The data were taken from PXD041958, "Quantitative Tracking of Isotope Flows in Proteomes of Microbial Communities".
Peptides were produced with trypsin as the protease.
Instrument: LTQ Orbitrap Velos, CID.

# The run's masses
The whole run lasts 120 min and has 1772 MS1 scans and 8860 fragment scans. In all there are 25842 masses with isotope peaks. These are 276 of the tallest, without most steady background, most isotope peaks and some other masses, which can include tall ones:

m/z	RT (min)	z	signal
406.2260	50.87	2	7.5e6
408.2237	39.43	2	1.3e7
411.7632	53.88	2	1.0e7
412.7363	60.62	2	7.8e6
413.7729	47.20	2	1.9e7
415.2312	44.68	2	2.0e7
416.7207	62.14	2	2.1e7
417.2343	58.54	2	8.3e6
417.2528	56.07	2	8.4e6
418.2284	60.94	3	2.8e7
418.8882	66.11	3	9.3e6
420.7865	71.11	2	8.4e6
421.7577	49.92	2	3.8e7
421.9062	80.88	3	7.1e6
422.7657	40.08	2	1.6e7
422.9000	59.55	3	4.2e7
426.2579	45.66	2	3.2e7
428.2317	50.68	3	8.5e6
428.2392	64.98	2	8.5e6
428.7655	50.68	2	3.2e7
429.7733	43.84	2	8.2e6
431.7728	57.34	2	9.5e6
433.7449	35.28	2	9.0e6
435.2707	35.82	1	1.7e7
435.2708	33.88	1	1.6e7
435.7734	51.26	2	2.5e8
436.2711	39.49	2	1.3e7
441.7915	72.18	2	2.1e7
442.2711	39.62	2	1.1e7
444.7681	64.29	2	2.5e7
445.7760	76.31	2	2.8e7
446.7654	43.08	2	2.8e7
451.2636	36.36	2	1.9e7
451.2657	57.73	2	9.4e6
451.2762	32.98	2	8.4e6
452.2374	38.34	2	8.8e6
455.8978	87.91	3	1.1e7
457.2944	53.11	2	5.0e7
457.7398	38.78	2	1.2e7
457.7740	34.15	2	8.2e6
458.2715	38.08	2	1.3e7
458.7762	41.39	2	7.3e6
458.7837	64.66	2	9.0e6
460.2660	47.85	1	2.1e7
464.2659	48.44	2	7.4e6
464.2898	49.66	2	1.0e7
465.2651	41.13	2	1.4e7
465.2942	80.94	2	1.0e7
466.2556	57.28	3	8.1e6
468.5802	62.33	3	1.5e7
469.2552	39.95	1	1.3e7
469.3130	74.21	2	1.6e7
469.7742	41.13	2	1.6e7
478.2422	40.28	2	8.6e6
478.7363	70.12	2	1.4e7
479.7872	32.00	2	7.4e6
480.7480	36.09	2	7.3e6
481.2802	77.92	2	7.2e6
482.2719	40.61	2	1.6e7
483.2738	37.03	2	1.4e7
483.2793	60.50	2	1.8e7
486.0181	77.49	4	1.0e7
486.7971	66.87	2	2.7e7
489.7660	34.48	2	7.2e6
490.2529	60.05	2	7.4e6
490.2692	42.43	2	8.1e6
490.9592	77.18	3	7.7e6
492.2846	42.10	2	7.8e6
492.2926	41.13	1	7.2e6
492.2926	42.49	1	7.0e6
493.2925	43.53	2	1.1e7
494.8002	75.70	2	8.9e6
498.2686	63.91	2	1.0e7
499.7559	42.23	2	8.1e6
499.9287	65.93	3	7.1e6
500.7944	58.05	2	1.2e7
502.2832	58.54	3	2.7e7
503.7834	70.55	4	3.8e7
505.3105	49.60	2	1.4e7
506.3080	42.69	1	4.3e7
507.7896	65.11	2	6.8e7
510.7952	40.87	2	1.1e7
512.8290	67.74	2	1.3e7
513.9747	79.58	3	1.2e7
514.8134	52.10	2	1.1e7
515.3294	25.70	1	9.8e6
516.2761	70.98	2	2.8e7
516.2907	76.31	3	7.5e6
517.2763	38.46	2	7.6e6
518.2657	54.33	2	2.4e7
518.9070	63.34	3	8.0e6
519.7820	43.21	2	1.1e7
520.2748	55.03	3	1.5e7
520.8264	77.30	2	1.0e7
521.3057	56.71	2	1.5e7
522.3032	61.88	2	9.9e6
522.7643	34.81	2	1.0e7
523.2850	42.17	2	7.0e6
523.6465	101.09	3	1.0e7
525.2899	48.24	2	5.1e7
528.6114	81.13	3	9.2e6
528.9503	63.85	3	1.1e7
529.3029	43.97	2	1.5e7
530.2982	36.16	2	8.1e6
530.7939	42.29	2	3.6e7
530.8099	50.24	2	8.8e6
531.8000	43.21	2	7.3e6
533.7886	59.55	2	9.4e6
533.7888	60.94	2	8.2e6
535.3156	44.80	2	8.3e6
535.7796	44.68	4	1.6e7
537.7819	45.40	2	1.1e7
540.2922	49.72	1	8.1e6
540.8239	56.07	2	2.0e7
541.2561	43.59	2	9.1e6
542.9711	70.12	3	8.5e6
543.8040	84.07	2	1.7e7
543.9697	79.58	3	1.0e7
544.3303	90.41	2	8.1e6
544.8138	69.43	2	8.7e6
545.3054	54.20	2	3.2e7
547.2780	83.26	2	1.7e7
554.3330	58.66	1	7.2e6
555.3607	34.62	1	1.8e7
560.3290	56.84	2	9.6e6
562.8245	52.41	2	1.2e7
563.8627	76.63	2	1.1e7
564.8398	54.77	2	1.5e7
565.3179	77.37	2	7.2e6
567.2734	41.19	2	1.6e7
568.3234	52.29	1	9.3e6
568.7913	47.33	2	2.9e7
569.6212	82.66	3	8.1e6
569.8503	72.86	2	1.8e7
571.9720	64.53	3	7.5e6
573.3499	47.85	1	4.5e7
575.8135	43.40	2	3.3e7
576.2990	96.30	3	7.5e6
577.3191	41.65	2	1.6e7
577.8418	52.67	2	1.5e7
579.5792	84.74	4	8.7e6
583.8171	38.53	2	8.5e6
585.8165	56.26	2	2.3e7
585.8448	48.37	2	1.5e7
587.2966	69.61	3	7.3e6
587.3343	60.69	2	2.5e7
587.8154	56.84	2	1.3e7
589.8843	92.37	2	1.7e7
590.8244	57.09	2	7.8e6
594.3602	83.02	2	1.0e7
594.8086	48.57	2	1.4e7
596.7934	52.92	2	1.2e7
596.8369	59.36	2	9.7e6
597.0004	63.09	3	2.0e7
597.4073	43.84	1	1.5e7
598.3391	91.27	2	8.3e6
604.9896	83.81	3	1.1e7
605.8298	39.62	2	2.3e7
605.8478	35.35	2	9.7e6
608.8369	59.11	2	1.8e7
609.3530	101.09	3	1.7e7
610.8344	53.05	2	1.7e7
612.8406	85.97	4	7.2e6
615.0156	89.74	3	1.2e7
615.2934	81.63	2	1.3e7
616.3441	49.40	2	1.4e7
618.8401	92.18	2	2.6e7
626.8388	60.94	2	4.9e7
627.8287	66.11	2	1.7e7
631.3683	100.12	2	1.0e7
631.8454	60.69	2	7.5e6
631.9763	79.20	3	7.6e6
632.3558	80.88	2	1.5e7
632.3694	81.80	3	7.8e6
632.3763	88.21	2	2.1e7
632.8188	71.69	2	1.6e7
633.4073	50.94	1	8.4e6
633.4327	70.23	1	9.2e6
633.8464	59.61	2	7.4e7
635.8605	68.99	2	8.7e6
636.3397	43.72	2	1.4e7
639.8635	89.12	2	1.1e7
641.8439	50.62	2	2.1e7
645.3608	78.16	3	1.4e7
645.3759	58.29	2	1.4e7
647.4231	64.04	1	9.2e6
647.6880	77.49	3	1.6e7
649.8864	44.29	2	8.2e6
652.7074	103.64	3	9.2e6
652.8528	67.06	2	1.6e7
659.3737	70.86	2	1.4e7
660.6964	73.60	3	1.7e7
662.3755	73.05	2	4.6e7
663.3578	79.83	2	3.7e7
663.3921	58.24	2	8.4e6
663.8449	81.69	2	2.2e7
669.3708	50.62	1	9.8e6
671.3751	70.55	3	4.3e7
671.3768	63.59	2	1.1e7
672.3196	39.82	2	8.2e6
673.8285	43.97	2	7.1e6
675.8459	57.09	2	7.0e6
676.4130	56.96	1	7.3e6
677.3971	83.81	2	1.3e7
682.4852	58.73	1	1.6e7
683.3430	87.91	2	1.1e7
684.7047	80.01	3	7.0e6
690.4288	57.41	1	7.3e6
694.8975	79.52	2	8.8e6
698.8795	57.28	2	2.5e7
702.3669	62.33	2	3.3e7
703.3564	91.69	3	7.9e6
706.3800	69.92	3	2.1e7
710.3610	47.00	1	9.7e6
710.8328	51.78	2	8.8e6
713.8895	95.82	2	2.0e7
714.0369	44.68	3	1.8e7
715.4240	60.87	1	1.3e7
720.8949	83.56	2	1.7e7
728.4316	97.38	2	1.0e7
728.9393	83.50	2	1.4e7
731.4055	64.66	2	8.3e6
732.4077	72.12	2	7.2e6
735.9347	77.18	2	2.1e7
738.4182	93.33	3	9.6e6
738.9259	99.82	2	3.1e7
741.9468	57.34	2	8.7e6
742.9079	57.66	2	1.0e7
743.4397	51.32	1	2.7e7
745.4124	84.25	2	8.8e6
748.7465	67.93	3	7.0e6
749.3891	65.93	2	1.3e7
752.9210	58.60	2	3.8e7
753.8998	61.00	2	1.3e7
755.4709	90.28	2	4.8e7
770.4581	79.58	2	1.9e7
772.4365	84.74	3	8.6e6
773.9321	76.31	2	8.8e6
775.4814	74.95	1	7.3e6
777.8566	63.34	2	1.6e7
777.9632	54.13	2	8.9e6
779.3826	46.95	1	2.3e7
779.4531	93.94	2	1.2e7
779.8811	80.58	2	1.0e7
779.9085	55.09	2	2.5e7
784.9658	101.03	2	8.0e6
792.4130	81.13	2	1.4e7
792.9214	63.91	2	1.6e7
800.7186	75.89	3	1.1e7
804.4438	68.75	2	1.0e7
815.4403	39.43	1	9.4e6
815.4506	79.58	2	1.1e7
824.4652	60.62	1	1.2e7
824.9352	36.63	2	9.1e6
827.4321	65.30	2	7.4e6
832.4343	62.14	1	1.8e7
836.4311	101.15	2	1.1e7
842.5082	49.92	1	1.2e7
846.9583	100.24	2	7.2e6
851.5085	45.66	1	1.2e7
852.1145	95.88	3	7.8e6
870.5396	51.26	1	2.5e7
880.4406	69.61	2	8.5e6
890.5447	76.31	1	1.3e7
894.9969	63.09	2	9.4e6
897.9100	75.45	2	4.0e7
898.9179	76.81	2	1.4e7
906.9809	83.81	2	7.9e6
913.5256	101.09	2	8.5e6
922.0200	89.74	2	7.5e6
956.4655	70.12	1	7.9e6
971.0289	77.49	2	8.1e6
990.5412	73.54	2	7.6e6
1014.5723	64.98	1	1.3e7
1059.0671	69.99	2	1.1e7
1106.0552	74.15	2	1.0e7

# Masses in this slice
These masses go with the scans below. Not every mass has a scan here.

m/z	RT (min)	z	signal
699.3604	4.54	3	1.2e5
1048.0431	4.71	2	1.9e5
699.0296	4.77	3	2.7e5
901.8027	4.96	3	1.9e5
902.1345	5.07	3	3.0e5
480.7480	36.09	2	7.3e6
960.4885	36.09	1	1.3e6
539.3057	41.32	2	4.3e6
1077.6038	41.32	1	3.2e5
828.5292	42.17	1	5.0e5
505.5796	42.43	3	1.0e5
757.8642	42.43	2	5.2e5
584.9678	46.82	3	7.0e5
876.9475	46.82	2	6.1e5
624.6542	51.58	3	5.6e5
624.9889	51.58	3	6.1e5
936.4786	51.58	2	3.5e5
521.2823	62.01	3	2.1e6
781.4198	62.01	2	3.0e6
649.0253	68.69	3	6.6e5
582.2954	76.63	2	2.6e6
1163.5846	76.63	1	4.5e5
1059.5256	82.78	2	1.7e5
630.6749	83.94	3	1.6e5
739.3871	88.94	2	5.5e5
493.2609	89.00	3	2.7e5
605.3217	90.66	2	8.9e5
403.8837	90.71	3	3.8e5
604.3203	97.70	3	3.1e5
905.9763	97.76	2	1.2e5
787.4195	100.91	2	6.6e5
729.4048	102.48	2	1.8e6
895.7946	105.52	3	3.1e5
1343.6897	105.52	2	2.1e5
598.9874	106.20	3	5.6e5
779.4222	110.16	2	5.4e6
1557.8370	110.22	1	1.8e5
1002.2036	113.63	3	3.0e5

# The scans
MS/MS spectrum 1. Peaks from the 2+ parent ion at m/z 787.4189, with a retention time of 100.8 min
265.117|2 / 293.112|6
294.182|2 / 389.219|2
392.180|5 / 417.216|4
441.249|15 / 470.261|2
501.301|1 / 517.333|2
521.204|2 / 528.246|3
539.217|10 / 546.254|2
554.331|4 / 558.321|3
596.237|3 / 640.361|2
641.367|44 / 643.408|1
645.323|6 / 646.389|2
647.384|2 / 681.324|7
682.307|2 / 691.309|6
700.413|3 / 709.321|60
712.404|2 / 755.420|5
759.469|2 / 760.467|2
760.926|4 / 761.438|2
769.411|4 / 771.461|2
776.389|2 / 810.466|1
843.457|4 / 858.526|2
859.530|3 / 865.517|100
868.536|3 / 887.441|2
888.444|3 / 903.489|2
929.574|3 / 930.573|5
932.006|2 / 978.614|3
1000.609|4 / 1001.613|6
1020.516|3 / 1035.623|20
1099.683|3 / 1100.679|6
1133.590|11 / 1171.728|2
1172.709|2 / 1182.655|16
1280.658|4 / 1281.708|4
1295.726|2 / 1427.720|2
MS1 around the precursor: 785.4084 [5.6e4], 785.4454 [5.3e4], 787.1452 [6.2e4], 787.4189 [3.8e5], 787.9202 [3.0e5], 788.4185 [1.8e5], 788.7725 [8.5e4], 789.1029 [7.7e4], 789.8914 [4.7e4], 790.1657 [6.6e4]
Possible sequences: {"YQ(+0.98)VM(+15.99)GIPTLIFFK": "98%"}
Interpreted peaks: {"a2": 265.117, "b2": 293.112, "y2": 294.182, "b3": 392.180, "VM(+15.99)GI internal": 417.216, "y3": 441.249, "b4-H2O": 521.204, "b4": 539.217, "y4": 554.331, "b5": 596.237, "y11^2": 641.367, "b6-CH4SO": 645.323, "a6": 681.324, "b6-H2O": 691.309, "b6": 709.321, "p-CH4SO^2": 755.420, "y7": 865.517, "y9": 1035.623, "b10": 1133.590, "y10": 1182.655, "b11": 1280.658, "b12": 1427.720}

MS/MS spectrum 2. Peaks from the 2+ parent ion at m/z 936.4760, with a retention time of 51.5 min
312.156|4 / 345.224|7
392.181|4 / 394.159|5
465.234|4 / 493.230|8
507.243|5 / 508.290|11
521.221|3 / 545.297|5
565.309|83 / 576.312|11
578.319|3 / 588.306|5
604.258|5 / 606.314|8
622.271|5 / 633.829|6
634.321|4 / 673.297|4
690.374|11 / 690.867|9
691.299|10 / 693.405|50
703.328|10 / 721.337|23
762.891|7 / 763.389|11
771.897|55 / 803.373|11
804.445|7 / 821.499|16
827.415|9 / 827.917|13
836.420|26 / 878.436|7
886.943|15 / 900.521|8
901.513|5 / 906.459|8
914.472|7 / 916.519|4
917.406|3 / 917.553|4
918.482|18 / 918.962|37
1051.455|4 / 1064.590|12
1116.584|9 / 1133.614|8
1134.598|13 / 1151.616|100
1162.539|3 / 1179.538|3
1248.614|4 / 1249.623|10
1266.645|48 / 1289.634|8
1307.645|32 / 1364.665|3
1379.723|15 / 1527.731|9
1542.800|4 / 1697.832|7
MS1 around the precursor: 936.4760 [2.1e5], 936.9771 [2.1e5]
Possible sequences: {"VTEYLDSENKKGYGLR": "99%"}
Interpreted peaks: {"b3-H2O": 312.156, "y3": 345.224, "YLD internal": 392.181, "TEY internal": 394.159, "a4": 465.234, "b4": 493.230, "TEYL internal": 507.243, "y4": 508.290, "EYLD internal": 521.221, "y5": 565.309, "y10^2": 576.312, "a5": 578.319, "b5-H2O": 588.306, "b5": 606.314, "y11^2": 633.829, "y12^2": 690.374, "y6": 693.405, "b6-H2O": 703.328, "b6": 721.337, "y13-H2O^2": 762.891, "y13-NH3^2": 763.389, "y13^2": 771.897, "y7": 821.499, "y14-H2O^2": 827.415, "y14-H2O^2 iso1": 827.917, "y14^2": 836.420, "y15-NH3^2": 878.436, "y15^2": 886.943, "b9": 1051.455, "y9": 1064.590, "y10-H2O": 1133.614, "y10-NH3": 1134.598, "y10": 1151.616, "y11-NH3": 1249.623, "y11": 1266.645, "b11-H2O": 1289.634, "b11": 1307.645, "b12": 1364.665, "y12": 1379.723, "b13": 1527.731, "y13": 1542.800, "b15": 1697.832}

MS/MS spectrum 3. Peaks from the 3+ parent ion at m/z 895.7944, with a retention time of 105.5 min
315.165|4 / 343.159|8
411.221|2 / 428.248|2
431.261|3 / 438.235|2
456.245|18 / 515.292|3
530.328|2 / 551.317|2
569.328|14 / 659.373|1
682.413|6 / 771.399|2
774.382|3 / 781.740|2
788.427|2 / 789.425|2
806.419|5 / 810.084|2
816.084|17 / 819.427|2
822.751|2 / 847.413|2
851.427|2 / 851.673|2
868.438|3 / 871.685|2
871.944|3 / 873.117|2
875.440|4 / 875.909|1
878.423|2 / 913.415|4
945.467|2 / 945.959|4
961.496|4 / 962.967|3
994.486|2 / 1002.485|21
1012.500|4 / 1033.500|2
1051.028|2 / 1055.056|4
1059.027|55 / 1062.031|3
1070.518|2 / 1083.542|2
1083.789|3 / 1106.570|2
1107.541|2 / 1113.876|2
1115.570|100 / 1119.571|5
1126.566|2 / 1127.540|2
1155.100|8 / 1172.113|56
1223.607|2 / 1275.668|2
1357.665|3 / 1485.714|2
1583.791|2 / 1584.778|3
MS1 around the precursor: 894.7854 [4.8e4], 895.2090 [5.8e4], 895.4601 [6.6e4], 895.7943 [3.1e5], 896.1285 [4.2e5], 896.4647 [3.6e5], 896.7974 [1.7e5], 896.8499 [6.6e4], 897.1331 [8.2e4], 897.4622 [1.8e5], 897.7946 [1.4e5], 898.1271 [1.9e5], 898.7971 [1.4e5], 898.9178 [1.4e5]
Possible sequences: {"DGGLIIINDDIELLTEEEKEDLAK": "90%"}
Interpreted peaks: {"a4": 315.165, "b4": 343.159, "y4-H2O": 428.248, "b5-H2O": 438.235, "b5": 456.245, "b6-H2O": 551.317, "b6": 569.328, "b7": 682.413, "y16^2": 945.467, "y17^2": 1002.485, "y18^2": 1059.027, "y19-H2O^2": 1106.570, "y19^2": 1115.570, "y20^2": 1172.113}

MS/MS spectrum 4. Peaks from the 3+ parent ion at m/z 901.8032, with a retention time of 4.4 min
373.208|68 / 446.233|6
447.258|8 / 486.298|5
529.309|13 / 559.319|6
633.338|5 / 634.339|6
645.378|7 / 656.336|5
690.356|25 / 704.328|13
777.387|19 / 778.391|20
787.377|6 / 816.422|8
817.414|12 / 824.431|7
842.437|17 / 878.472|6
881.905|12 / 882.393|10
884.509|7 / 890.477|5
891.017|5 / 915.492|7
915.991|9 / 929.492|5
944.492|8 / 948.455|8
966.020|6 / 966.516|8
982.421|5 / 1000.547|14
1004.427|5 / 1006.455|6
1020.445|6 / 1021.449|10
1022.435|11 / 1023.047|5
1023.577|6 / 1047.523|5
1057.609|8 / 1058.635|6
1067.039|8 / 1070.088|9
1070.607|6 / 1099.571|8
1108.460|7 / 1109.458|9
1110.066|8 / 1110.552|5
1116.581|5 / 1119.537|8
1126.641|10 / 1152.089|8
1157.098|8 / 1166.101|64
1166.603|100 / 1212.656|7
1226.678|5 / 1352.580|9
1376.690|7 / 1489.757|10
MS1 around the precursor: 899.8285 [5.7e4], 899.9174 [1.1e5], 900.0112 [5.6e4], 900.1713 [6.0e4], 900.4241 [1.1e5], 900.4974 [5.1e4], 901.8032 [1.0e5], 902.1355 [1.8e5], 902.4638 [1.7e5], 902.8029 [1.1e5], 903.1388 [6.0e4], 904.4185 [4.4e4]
Possible sequences: {"SALQNAASVSGLLLTTEVMICDIPEK": "90%"}
Interpreted peaks: {"y3": 373.208, "y4": 486.298, "b7": 656.336, "y6": 704.328, "y7": 817.414, "b9-H2O": 824.431, "b9": 842.437, "y8": 948.455, "y9": 1047.523, "b12": 1099.571, "b13": 1212.656}

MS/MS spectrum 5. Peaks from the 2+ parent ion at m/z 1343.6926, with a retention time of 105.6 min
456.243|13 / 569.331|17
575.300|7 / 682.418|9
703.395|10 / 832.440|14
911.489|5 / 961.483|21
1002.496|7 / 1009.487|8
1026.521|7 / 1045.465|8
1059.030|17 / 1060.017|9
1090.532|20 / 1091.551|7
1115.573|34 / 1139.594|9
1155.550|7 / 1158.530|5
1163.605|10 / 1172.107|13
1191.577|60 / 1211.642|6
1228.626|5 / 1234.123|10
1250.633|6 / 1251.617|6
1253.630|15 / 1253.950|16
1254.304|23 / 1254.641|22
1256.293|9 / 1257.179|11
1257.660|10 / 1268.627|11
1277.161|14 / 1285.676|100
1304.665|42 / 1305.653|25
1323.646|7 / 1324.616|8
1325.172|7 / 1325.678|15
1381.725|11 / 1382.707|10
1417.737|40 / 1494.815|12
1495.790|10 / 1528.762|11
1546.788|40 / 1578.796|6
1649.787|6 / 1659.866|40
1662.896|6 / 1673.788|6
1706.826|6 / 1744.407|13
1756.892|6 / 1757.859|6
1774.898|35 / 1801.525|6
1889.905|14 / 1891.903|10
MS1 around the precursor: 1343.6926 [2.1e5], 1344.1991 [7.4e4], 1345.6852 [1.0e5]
Possible sequences: {"DGGLIIINDDIELLTEEEKEDLAK isolated at M+1": "99%"}
Interpreted peaks: {"b5": 456.243, "b6": 569.331, "y5": 575.300, "b7": 682.418, "y6": 703.395, "y7": 832.440, "b9": 911.489, "y8": 961.483, "y17^2": 1002.496, "b10-NH3": 1009.487, "b10": 1026.521, "y18^2": 1059.030, "y9": 1090.532, "y19^2": 1115.573, "b11": 1139.594, "y20-NH3^2": 1163.605, "y20^2": 1172.107, "y10": 1191.577, "b12-H2O": 1250.633, "b12-NH3": 1251.617, "y22^2": 1257.179, "b12": 1268.627, "y23-NH3^2": 1277.161, "y23^2": 1285.676, "y11": 1304.665, "b13": 1381.725, "y12": 1417.737, "b14": 1494.815, "y13-H2O": 1528.762, "y13": 1546.788, "b15-NH3": 1578.796, "y14": 1659.866, "y15-H2O": 1756.892, "y15-NH3": 1757.859, "y15": 1774.898, "y16": 1889.905}

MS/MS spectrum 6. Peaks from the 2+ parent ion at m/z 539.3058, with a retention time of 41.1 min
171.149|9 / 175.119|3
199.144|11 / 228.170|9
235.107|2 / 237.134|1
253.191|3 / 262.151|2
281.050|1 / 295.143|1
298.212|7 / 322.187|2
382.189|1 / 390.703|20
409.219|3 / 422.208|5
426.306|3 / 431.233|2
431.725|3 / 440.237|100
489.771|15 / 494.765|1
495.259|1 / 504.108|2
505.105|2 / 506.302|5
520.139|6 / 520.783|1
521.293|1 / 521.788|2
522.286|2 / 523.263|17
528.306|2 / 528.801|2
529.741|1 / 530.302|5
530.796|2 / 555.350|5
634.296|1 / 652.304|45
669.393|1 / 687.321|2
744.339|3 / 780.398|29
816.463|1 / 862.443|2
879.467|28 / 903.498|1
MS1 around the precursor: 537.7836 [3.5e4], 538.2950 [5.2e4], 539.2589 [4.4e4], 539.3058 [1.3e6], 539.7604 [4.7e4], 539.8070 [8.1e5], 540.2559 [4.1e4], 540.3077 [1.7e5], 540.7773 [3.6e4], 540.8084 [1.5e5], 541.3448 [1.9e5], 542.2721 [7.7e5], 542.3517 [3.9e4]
Possible sequences: {"VVVKENFSR": "99%"}
Interpreted peaks: {"a2": 171.149, "y1": 175.119, "b2": 199.144, "VK internal": 228.170, "FS internal": 235.107, "y2": 262.151, "b3": 298.212, "y6-NH3^2": 382.189, "y6^2": 390.703, "y3": 409.219, "b4": 426.306, "y7-H2O^2": 431.233, "y7-NH3^2": 431.725, "y7^2": 440.237, "y8^2": 489.771, "y4": 523.263, "p-H2O^2": 530.302, "p-NH3^2": 530.796, "b5": 555.350, "y5-H2O": 634.296, "y5": 652.304, "b6": 669.393, "y6": 780.398, "b7": 816.463, "y7-NH3": 862.443, "y7": 879.467, "b8": 903.498}

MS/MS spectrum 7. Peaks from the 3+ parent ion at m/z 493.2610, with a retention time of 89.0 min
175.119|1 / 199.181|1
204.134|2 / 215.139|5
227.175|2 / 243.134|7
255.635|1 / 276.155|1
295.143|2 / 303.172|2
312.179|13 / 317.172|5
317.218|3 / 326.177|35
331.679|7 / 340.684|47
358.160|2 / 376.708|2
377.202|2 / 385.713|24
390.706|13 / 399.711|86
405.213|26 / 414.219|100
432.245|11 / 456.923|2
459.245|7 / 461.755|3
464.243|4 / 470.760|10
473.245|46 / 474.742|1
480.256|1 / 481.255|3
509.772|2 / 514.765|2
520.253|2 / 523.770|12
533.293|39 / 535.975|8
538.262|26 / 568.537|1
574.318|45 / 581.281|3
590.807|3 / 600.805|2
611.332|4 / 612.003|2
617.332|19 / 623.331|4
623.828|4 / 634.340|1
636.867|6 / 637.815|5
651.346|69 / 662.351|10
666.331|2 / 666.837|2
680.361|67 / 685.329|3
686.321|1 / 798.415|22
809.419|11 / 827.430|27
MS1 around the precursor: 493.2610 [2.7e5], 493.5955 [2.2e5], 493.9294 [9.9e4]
Possible sequences: {"AHDTLLFFTDLGK": "99%"}
Interpreted peaks: {"LL-CO internal": 199.181, "y2": 204.134, "TL internal": 215.139, "LL internal": 227.175, "FF internal": 295.143, "b6-H2O^2": 317.172, "y3": 317.218, "b6^2": 326.177, "y6-H2O^2": 331.679, "y6^2": 340.684, "b7-H2O^2": 390.706, "b7^2": 399.711, "y7-H2O^2": 405.213, "y7^2": 414.219, "y4": 432.245, "y8-H2O^2": 461.755, "b8-H2O^2": 464.243, "y8^2": 470.760, "b8^2": 473.245, "b9-H2O^2": 514.765, "b5-H2O": 520.253, "b9^2": 523.770, "y5": 533.293, "b5": 538.262, "b10^2": 581.281, "b6": 651.346, "y6-H2O": 662.351, "b12^2": 666.331, "b12^2 iso1": 666.837, "y6": 680.361, "b7": 798.415, "y7-H2O": 809.419, "y7": 827.430}

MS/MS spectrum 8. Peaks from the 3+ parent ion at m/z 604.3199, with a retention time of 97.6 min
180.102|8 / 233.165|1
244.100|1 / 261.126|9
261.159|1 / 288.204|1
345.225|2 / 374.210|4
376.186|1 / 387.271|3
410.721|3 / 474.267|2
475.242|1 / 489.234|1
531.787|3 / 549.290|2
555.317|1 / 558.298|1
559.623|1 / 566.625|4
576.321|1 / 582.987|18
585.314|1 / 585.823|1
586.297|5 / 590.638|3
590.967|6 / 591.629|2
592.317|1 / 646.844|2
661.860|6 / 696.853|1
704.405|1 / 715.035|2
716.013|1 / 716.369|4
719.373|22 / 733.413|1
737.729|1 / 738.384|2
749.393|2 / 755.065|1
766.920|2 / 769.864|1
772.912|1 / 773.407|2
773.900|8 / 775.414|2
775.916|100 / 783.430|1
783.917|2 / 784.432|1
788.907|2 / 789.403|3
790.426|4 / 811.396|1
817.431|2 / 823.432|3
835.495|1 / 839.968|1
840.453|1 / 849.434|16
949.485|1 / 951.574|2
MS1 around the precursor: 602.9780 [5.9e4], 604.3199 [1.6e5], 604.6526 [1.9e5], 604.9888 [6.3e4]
Possible sequences: {"IM(+15.99)IDLFLESMKEGLR": "99%"}
Interpreted peaks: {"LF-CO internal": 233.165, "b2": 261.126, "LF internal": 261.159, "y2": 288.204, "y3": 345.225, "b3": 374.210, "DLF internal": 376.186, "y7^2": 410.721, "y4": 474.267, "y8^2": 475.242, "b4": 489.234, "y9^2": 531.787, "y14^3": 566.625, "p-CH4SO^3": 582.987, "y11^2": 661.860, "y6-NH3": 716.369, "y12^2": 719.373, "b6": 749.393, "y13-H2O^2": 766.920, "y13^2": 775.916, "y14-CH4SO^2": 817.431, "y14^2": 849.434, "y8": 949.485}

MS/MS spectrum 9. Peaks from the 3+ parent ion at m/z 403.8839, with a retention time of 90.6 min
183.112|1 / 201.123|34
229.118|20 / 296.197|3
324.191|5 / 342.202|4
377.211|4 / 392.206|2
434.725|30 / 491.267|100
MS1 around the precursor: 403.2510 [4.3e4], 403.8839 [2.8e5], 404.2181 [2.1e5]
Possible sequences: {"DLLDFFQRR": "90%"}
Interpreted peaks: {"a2": 201.123, "b2": 229.118, "b3-H2O": 324.191, "b3": 342.202, "y5^2": 377.211, "y6^2": 434.725, "y7^2": 491.267}

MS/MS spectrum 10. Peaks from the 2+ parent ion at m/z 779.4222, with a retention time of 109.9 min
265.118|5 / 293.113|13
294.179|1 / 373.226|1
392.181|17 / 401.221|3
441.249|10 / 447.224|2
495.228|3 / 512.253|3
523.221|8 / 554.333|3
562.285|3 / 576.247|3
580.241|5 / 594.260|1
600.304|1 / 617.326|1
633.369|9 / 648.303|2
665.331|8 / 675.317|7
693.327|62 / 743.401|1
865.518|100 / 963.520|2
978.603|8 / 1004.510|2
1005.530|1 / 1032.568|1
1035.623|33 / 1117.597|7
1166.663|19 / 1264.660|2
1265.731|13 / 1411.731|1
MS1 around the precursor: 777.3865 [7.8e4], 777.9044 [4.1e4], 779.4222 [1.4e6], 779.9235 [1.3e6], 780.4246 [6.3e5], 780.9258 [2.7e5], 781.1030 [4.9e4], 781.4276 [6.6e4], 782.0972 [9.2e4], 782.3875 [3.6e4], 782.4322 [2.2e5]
Against scan 1, the neutral mass is about 15.99 Da lighter. The peaks in common include scan 1's b2, b3, y2, y3, y4, y7 and y9. Moved by the same mass: scan 1's b4 to 523.221, b5 to 580.241, b6 to 693.327, b10 to 1117.597, b11 to 1264.660.
Possible sequences: {"YQ(+0.98)VMGIPTLIFFK": "95%"}
Interpreted peaks: {"a2": 265.118, "b2": 293.113, "y2": 294.179, "b3": 392.181, "VMGI internal": 401.221, "y3": 441.249, "a4": 495.228, "b4": 523.221, "y4": 554.333, "b5": 580.241, "y11^2": 633.369, "a6": 665.331, "b6-H2O": 675.317, "b6": 693.327, "y7": 865.518, "y8": 978.603, "b9": 1004.510, "y9": 1035.623, "b10": 1117.597, "y10": 1166.663, "b11": 1264.660, "y11": 1265.731, "b12": 1411.731}

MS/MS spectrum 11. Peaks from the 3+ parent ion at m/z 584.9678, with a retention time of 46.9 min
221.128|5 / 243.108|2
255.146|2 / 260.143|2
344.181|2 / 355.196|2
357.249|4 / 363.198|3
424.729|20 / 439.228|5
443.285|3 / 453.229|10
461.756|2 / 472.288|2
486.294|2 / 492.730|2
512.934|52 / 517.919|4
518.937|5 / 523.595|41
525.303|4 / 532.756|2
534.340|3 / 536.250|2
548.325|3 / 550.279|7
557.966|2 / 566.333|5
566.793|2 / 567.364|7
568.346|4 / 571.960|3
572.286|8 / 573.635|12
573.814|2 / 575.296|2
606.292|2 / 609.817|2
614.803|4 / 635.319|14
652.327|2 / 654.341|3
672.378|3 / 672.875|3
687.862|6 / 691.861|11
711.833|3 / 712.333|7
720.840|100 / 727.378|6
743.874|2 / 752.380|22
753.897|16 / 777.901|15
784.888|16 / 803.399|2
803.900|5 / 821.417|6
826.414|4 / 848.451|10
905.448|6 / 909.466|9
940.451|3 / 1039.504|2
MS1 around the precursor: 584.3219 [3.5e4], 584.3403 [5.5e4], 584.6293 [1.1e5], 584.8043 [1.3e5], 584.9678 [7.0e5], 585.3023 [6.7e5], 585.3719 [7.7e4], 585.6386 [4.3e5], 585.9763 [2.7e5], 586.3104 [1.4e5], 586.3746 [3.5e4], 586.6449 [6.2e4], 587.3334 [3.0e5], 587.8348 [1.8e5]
Possible sequences: {"AIKPDQ(+0.98)NHPQ(+0.98)GGFITK": "75%", "other": "25%"}
Interpreted peaks: {"y8^2": 424.729, "b8^2": 453.229, "y14^3": 523.595, "b5": 525.303, "y10^2": 550.279, "y11-NH3^2": 606.292, "y11^2": 614.803, "b6": 654.341, "y13-H2O^2": 711.833, "y13-NH3^2": 712.333, "y13^2": 720.840, "y14^2": 784.888, "b15^2": 803.900, "y8": 848.451, "b8": 905.448}

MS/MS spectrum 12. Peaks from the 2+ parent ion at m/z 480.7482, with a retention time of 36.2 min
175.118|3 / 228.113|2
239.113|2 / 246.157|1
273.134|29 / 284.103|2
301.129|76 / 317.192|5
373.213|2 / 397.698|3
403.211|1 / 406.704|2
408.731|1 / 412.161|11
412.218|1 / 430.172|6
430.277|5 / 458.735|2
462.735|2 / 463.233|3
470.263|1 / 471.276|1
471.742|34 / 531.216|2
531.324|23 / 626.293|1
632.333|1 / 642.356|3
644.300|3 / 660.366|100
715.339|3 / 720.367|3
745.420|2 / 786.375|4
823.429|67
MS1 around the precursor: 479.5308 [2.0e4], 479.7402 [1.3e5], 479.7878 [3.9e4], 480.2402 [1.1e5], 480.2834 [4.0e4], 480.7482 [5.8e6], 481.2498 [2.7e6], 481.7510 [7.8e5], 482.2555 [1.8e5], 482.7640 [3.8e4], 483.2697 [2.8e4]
Possible sequences: {"HYETLAAR": "99%"}
Interpreted peaks: {"y1": 175.118, "y2": 246.157, "a2": 273.134, "b2": 301.129, "y3": 317.192, "y7-H2O^2": 403.211, "b3-H2O": 412.161, "y7^2": 412.218, "b3": 430.172, "y4": 430.277, "p-H2O^2": 471.742, "b4": 531.216, "y5": 531.324, "b5-H2O": 626.293, "y6-H2O": 642.356, "b5": 644.300, "y6": 660.366, "b6": 715.339, "b7": 786.375, "y7": 823.429}

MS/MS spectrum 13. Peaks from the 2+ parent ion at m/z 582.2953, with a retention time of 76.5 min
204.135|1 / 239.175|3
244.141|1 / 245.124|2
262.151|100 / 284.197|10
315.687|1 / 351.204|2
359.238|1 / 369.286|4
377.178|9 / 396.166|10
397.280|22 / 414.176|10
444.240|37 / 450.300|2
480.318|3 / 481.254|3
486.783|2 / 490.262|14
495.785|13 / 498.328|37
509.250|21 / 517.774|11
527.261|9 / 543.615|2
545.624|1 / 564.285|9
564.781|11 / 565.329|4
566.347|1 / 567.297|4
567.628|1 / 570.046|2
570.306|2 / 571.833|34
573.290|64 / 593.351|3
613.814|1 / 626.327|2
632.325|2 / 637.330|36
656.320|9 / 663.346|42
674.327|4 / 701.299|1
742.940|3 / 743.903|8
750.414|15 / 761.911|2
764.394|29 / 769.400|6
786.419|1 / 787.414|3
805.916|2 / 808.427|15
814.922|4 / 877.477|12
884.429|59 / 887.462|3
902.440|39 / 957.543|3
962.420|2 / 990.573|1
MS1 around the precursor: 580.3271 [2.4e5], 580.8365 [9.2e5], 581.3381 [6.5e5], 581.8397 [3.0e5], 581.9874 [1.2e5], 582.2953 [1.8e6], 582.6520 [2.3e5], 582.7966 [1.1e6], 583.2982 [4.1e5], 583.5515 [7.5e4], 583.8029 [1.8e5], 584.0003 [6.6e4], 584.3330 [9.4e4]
Possible sequences: {"EFHLFLDSR": "99%"}
Interpreted peaks: {"y2-H2O": 244.141, "y2-NH3": 245.124, "y2": 262.151, "y3": 377.178, "b3-H2O": 396.166, "b3": 414.176, "y7^2": 444.240, "y4": 490.262, "b4-H2O": 509.250, "y8^2": 517.774, "b4": 527.261, "p-H2O^2": 573.290, "y5": 637.330, "b5-H2O": 656.320, "b5": 674.327, "y6": 750.414, "b6-H2O": 769.400, "b6": 787.414, "b7-H2O": 884.429, "b7": 902.440}

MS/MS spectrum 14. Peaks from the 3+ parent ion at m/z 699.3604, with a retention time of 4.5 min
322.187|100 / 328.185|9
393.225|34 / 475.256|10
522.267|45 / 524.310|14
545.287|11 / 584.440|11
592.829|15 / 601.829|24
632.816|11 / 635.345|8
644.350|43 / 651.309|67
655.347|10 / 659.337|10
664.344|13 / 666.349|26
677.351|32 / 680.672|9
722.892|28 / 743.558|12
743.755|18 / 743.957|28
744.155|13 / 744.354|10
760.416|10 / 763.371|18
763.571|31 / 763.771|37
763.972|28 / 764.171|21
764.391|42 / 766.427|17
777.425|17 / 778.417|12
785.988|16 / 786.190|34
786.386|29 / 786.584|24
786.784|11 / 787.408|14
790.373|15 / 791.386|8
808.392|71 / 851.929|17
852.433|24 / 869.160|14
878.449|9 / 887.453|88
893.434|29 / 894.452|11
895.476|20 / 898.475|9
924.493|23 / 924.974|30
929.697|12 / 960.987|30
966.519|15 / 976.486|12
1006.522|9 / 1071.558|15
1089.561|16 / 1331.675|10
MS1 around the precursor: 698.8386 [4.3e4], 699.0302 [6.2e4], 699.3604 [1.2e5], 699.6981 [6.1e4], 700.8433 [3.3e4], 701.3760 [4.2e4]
Possible sequences: {"FVSETLMPALLELEEAFR isolated at M+1": "90%"}
Interpreted peaks: {"y2": 322.187, "y3": 393.225, "y4": 522.267, "PALLE internal": 524.310, "y11-H2O^2": 635.345, "y11^2": 644.350, "y5": 651.309, "b6-H2O": 659.337, "b6": 677.351, "y6": 764.391, "b7-H2O": 790.373, "b7": 808.392, "y7": 893.434, "y16^2": 924.974, "b9": 976.486, "y8": 1006.522, "b10-H2O": 1071.558, "b10": 1089.561}

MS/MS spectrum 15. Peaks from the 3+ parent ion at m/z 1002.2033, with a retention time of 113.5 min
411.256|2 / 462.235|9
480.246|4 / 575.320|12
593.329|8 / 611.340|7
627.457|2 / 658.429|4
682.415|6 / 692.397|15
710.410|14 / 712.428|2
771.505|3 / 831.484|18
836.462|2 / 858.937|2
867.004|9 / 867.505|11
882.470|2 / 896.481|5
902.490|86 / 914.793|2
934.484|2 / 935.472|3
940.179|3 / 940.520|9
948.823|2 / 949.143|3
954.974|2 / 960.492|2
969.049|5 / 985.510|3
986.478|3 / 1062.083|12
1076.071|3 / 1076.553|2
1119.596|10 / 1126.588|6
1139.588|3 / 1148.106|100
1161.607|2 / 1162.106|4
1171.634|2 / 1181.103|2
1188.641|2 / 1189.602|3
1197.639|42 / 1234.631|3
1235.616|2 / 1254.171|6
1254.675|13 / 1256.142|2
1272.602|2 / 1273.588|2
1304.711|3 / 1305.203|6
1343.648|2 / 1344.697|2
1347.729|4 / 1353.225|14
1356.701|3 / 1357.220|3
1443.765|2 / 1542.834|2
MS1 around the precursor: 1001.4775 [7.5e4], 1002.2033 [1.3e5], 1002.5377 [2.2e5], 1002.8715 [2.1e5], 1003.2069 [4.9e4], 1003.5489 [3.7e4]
Possible sequences: {"EGLPTLVGDEGGFAPSLASHEEAILLLLR": "90%"}
Interpreted peaks: {"b5-H2O": 480.246, "b6-H2O": 593.329, "b6": 611.340, "y5": 627.457, "a7": 682.415, "b7-H2O": 692.397, "b7": 710.410, "y15^2": 831.484, "y16^2": 867.004, "y16^2 iso1": 867.505, "b9": 882.470, "y26^3": 902.490, "y27^3": 940.179, "y27^3 iso1": 940.520, "y18^2": 969.049, "y20^2": 1062.083, "y21^2": 1119.596, "y22-NH3^2": 1139.588, "y22^2": 1148.106, "y23-H2O^2": 1188.641, "y23^2": 1197.639, "y24^2": 1254.171, "y24^2 iso1": 1254.675, "b13": 1272.602, "y25^2": 1304.711, "y25^2 iso1": 1305.203, "b14": 1343.648, "y26^2": 1353.225}

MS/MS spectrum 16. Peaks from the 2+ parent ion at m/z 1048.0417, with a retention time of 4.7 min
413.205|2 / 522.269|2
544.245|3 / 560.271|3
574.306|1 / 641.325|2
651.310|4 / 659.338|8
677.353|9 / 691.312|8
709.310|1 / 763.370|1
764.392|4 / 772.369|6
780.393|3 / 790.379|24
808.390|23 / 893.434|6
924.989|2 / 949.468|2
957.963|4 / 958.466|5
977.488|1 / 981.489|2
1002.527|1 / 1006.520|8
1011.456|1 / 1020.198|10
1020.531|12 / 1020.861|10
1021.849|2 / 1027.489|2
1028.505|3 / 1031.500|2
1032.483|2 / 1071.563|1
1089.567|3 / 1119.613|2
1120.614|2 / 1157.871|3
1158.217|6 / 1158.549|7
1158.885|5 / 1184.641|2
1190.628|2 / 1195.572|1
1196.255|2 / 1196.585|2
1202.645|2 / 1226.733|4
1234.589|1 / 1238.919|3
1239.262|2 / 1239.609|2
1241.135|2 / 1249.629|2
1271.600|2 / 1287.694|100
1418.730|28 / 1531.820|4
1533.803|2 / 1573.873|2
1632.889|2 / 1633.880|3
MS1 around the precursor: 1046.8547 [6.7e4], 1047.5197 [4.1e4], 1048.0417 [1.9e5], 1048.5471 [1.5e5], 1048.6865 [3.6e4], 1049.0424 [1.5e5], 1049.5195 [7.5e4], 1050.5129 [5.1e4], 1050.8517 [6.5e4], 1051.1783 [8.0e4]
Possible sequences: {"FVSETLMPALLELEEAFR": "99%"}
Interpreted peaks: {"y4": 522.269, "y5": 651.310, "b6-H2O": 659.338, "b6": 677.353, "y6": 764.392, "a7": 780.393, "b7-H2O": 790.379, "b7": 808.390, "y7": 893.434, "b9-H2O": 958.466, "y8": 1006.520, "b10-H2O": 1071.563, "b10": 1089.567, "y9": 1119.613, "y9 iso1": 1120.614, "b11-H2O": 1184.641, "y10": 1190.628, "b11": 1202.645, "y11": 1287.694, "y12": 1418.730, "y13": 1531.820, "y14": 1632.889, "y14 iso1": 1633.880}

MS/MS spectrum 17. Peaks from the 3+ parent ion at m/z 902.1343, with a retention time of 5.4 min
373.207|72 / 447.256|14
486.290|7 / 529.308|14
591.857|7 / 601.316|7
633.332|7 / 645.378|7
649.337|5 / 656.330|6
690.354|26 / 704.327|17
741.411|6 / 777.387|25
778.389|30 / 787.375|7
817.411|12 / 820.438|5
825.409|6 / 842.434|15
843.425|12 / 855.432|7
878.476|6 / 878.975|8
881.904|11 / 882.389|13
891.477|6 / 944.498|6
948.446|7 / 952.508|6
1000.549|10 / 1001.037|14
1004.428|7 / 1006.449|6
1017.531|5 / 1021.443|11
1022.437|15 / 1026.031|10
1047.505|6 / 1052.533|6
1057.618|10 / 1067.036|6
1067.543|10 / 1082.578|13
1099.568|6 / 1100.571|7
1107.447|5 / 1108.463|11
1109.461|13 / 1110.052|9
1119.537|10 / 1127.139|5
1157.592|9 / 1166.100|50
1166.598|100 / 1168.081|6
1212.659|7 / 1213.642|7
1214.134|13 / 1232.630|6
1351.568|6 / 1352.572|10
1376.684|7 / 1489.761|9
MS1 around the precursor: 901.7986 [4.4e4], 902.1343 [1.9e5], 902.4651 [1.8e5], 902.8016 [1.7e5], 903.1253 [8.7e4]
Possible sequences: {"SALQNAASVSGLLLTTEVMICDIPEK isolated at M+1": "90%"}
Interpreted peaks: {"y3": 373.207, "y4": 486.290, "y5": 601.316, "b7": 656.330, "y6": 704.327, "y7": 817.411, "b9-NH3": 825.409, "b9": 842.434, "y8": 948.446, "y9": 1047.505, "b12": 1099.568, "b12 iso1": 1100.571, "b13": 1212.659}

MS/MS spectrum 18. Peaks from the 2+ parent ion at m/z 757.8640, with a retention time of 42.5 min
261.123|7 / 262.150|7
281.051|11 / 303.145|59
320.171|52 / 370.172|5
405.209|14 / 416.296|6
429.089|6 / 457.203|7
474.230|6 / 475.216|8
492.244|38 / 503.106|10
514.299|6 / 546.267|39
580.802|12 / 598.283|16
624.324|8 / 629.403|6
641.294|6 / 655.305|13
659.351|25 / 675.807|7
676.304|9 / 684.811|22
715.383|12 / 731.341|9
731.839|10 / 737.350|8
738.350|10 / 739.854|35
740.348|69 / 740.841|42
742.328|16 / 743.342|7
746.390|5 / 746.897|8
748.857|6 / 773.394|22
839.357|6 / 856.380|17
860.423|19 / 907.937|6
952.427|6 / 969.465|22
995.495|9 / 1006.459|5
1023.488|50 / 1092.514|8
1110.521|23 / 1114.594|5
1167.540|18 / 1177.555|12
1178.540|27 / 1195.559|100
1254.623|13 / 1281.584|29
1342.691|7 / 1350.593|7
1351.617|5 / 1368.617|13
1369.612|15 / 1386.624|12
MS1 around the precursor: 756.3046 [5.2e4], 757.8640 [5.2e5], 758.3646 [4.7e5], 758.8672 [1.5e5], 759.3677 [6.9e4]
Possible sequences: {"YRPEINSYSGNSK": "99%"}
Interpreted peaks: {"b2-NH3": 303.145, "b2": 320.171, "y4": 405.209, "y5-H2O": 474.230, "y5-NH3": 475.216, "y5": 492.244, "b4": 546.267, "y11^2": 598.283, "b11^2": 641.294, "y6": 655.305, "b5": 659.351, "b12-H2O^2": 675.807, "b12-NH3^2": 676.304, "b12^2": 684.811, "p-H2O^2": 748.857, "b6": 773.394, "y8-NH3": 839.357, "y8": 856.380, "b7": 860.423, "y9": 969.465, "a8": 995.495, "b8-NH3": 1006.459, "b8": 1023.488, "b9-H2O": 1092.514, "b9": 1110.521, "b10": 1167.540, "y11-H2O": 1177.555, "y11-NH3": 1178.540, "y11": 1195.559, "b11": 1281.584, "b12": 1368.617, "b12 iso1": 1369.612}

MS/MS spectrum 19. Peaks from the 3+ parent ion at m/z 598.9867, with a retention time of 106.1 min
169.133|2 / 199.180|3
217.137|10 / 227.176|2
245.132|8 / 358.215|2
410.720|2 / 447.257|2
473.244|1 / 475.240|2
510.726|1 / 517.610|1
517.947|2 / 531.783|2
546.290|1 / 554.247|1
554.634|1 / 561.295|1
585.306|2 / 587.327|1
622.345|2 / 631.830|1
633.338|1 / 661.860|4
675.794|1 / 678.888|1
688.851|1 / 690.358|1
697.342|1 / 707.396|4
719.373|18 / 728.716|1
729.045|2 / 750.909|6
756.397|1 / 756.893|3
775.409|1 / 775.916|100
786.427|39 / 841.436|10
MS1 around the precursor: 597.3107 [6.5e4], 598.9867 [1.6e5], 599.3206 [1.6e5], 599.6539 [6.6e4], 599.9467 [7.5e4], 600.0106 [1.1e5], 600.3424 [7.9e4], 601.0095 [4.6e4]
Against scan 8, the neutral mass is about 16.00 Da lighter. Shared peaks include scan 8's y7^2, y8^2, y9^2, y11^2, y12^2 and y13^2. Moved by the same mass, divided by the ion's charge: scan 8's b2 to 245.132, b3 to 358.215, b4 to 473.244, y14^2 to 841.436, y14^3 to 561.295.
Possible sequences: {"IMIDLFLESMKEGLR": "99%"}
Interpreted peaks: {"a2": 217.137, "b2": 245.132, "b3": 358.215, "y7^2": 410.720, "b4": 473.244, "y8^2": 475.240, "y13^3": 517.610, "y13^3 iso1": 517.947, "y9^2": 531.783, "y14^3": 561.295, "y11^2": 661.860, "y12^2": 719.373, "y13^2": 775.916, "y14^2": 841.436}

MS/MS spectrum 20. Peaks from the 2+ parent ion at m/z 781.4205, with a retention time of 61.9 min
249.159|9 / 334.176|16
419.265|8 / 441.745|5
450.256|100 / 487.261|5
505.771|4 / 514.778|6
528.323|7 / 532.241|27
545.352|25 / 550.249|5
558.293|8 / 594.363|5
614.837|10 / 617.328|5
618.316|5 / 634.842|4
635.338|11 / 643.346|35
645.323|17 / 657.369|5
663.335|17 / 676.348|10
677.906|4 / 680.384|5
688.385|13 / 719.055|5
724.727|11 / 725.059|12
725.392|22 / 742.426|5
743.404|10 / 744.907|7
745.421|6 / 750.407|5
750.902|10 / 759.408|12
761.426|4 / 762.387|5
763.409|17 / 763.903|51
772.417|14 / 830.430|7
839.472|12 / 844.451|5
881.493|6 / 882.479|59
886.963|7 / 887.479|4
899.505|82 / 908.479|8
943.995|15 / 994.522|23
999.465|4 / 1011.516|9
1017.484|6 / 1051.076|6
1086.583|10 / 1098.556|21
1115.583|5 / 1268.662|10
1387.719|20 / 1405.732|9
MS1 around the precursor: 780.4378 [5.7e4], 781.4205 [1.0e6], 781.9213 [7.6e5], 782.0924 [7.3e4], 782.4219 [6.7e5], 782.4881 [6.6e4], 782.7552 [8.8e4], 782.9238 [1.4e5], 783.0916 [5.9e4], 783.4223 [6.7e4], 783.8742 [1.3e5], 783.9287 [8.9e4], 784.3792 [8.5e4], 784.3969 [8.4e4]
Possible sequences: {"YLGLSEPGAQ(+0.98)TLRR": "99%"}
Interpreted peaks: {"a2": 249.159, "b3": 334.176, "y8-NH3^2": 441.745, "y8^2": 450.256, "y9-H2O^2": 505.771, "y9^2": 514.778, "y4-NH3": 528.323, "y4": 545.352, "y10^2": 558.293, "y11^2": 614.837, "a6": 635.338, "y12^2": 643.346, "b6-H2O": 645.323, "y5-NH3": 657.369, "b6": 663.335, "p-H2O^2": 772.417, "y8-H2O": 881.493, "y8-NH3": 882.479, "y8": 899.505, "y9-NH3": 1011.516, "b10": 1017.484, "y10-NH3": 1098.556, "y10": 1115.583, "y12-NH3": 1268.662, "b13": 1387.719}

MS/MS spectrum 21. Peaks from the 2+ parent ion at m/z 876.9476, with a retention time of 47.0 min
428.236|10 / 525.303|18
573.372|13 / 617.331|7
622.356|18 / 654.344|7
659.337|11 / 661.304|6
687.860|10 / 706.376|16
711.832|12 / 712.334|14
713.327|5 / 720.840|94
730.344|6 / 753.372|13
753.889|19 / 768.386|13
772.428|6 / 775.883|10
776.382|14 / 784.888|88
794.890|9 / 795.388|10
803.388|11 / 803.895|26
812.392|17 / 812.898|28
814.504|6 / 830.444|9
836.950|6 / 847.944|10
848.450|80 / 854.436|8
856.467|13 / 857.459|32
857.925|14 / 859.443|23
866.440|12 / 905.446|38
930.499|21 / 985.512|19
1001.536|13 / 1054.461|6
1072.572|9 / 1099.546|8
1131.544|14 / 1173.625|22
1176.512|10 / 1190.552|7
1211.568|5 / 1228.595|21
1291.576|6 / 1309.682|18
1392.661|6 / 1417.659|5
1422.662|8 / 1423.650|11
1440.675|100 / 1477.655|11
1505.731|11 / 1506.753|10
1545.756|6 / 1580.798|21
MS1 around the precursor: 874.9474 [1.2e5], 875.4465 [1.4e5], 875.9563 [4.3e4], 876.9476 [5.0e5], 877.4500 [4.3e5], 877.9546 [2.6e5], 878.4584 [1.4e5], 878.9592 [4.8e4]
Possible sequences: {"AIKPDQ(+0.98)NHPQ(+0.98)GGFITK": "98%"}
Interpreted peaks: {"b5": 525.303, "y6": 622.356, "b6": 654.344, "y13-H2O^2": 711.832, "y13-NH3^2": 712.334, "y13^2": 720.840, "b14^2": 753.372, "b7": 768.386, "y14-H2O^2": 775.883, "y14-NH3^2": 776.382, "y14^2": 784.888, "b15-H2O^2": 794.890, "b15-NH3^2": 795.388, "b15^2": 803.895, "y8-H2O": 830.444, "y8": 848.450, "b8": 905.446, "y9": 985.512, "y10": 1099.546, "b10": 1131.544, "y11-NH3": 1211.568, "y11": 1228.595, "b13": 1392.661, "y13-H2O": 1422.662, "y13-NH3": 1423.650, "y13": 1440.675, "b14": 1505.731}

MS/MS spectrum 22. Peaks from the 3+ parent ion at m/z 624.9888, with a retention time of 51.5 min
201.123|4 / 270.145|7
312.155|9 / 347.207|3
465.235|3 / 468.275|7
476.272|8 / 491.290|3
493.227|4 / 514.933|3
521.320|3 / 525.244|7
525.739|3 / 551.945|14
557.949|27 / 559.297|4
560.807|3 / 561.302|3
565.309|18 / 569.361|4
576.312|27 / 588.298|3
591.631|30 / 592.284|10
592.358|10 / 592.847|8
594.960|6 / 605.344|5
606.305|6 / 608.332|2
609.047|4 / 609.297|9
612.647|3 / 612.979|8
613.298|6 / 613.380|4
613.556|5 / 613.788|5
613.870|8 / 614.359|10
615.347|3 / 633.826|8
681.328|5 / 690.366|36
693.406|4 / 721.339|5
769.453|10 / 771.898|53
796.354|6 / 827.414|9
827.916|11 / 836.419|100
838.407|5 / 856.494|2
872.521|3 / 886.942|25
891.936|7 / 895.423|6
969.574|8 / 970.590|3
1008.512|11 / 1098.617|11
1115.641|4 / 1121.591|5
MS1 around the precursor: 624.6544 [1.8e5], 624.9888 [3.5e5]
Possible sequences: {"VTEYLDSENKKGYGLR isolated at M+1": "99%"}
Interpreted peaks: {"b2": 201.123, "b3-H2O": 312.155, "y6^2": 347.207, "a4": 465.235, "y8^2": 468.275, "b4": 493.227, "y13^3": 514.933, "y14^3": 557.949, "y5": 565.309, "y10^2": 576.312, "b5-H2O": 588.298, "y15^3": 591.631, "y11^2": 633.826, "y12^2": 690.366, "y6": 693.406, "b6": 721.339, "y13^2": 771.898, "y14-H2O^2": 827.414, "y14-H2O^2 iso1": 827.916, "y14^2": 836.419, "y15^2": 886.942}

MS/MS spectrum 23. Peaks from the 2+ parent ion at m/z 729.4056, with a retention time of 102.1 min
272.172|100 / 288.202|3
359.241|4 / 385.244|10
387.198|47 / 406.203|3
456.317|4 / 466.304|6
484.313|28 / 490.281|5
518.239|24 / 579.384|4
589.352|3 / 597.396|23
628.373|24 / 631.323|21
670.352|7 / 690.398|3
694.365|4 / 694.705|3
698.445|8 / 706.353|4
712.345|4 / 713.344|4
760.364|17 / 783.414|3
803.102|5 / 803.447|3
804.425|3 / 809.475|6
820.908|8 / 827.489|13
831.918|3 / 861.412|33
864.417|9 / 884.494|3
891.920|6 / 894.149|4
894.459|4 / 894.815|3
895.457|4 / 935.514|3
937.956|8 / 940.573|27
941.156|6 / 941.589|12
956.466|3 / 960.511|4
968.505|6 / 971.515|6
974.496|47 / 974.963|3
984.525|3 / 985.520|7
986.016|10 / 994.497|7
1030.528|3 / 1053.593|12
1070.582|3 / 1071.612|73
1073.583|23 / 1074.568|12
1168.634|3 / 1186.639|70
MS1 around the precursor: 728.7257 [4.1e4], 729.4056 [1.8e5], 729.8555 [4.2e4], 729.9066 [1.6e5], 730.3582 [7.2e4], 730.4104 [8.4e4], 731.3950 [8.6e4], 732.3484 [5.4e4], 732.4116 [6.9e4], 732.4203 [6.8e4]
Possible sequences: {"TGLLVITELMDPR": "99%"}
Interpreted peaks: {"y2": 272.172, "b4": 385.244, "y3": 387.198, "a5": 456.317, "b5-H2O": 466.304, "b5": 484.313, "y4": 518.239, "b6-H2O": 579.384, "b6": 597.396, "y5": 631.323, "b7": 698.445, "y6": 760.364, "b8-H2O": 809.475, "b8": 827.489, "y7": 861.412, "b9": 940.573, "y8": 974.496, "b10-H2O": 1053.593, "b10": 1071.612, "b11-H2O": 1168.634, "b11": 1186.639}

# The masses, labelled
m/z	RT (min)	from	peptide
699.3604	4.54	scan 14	FVSETLMPALLELEEAFR isolated at M+1
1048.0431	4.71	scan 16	FVSETLMPALLELEEAFR
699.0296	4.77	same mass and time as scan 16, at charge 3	FVSETLMPALLELEEAFR
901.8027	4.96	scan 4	SALQNAASVSGLLLTTEVMICDIPEK
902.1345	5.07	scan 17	SALQNAASVSGLLLTTEVMICDIPEK isolated at M+1
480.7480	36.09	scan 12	HYETLAAR
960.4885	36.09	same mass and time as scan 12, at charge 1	HYETLAAR
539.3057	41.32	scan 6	VVVKENFSR
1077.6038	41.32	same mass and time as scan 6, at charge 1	VVVKENFSR
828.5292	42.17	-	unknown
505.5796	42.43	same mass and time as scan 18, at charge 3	YRPEINSYSGNSK
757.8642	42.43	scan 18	YRPEINSYSGNSK
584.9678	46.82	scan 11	AIKPDQ(+0.98)NHPQ(+0.98)GGFITK (uncertain)
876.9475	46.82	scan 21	AIKPDQ(+0.98)NHPQ(+0.98)GGFITK
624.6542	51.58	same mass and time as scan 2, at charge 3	VTEYLDSENKKGYGLR
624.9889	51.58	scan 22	VTEYLDSENKKGYGLR isolated at M+1
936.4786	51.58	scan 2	VTEYLDSENKKGYGLR
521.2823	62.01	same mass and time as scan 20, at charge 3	YLGLSEPGAQ(+0.98)TLRR
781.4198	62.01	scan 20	YLGLSEPGAQ(+0.98)TLRR
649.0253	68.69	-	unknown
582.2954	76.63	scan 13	EFHLFLDSR
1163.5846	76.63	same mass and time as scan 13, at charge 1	EFHLFLDSR
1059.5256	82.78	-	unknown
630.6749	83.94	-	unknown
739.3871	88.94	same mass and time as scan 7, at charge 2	AHDTLLFFTDLGK
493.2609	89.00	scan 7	AHDTLLFFTDLGK
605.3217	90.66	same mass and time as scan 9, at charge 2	DLLDFFQRR
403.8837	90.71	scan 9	DLLDFFQRR
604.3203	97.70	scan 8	IM(+15.99)IDLFLESMKEGLR
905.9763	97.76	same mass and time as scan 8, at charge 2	IM(+15.99)IDLFLESMKEGLR
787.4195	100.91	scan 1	YQ(+0.98)VM(+15.99)GIPTLIFFK
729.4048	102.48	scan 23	TGLLVITELMDPR
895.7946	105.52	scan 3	DGGLIIINDDIELLTEEEKEDLAK
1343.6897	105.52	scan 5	DGGLIIINDDIELLTEEEKEDLAK isolated at M+1
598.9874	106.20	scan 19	IMIDLFLESMKEGLR
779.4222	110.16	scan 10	YQ(+0.98)VMGIPTLIFFK
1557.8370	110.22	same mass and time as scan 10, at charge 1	YQ(+0.98)VMGIPTLIFFK
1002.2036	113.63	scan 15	EGLPTLVGDEGGFAPSLASHEEAILLLLR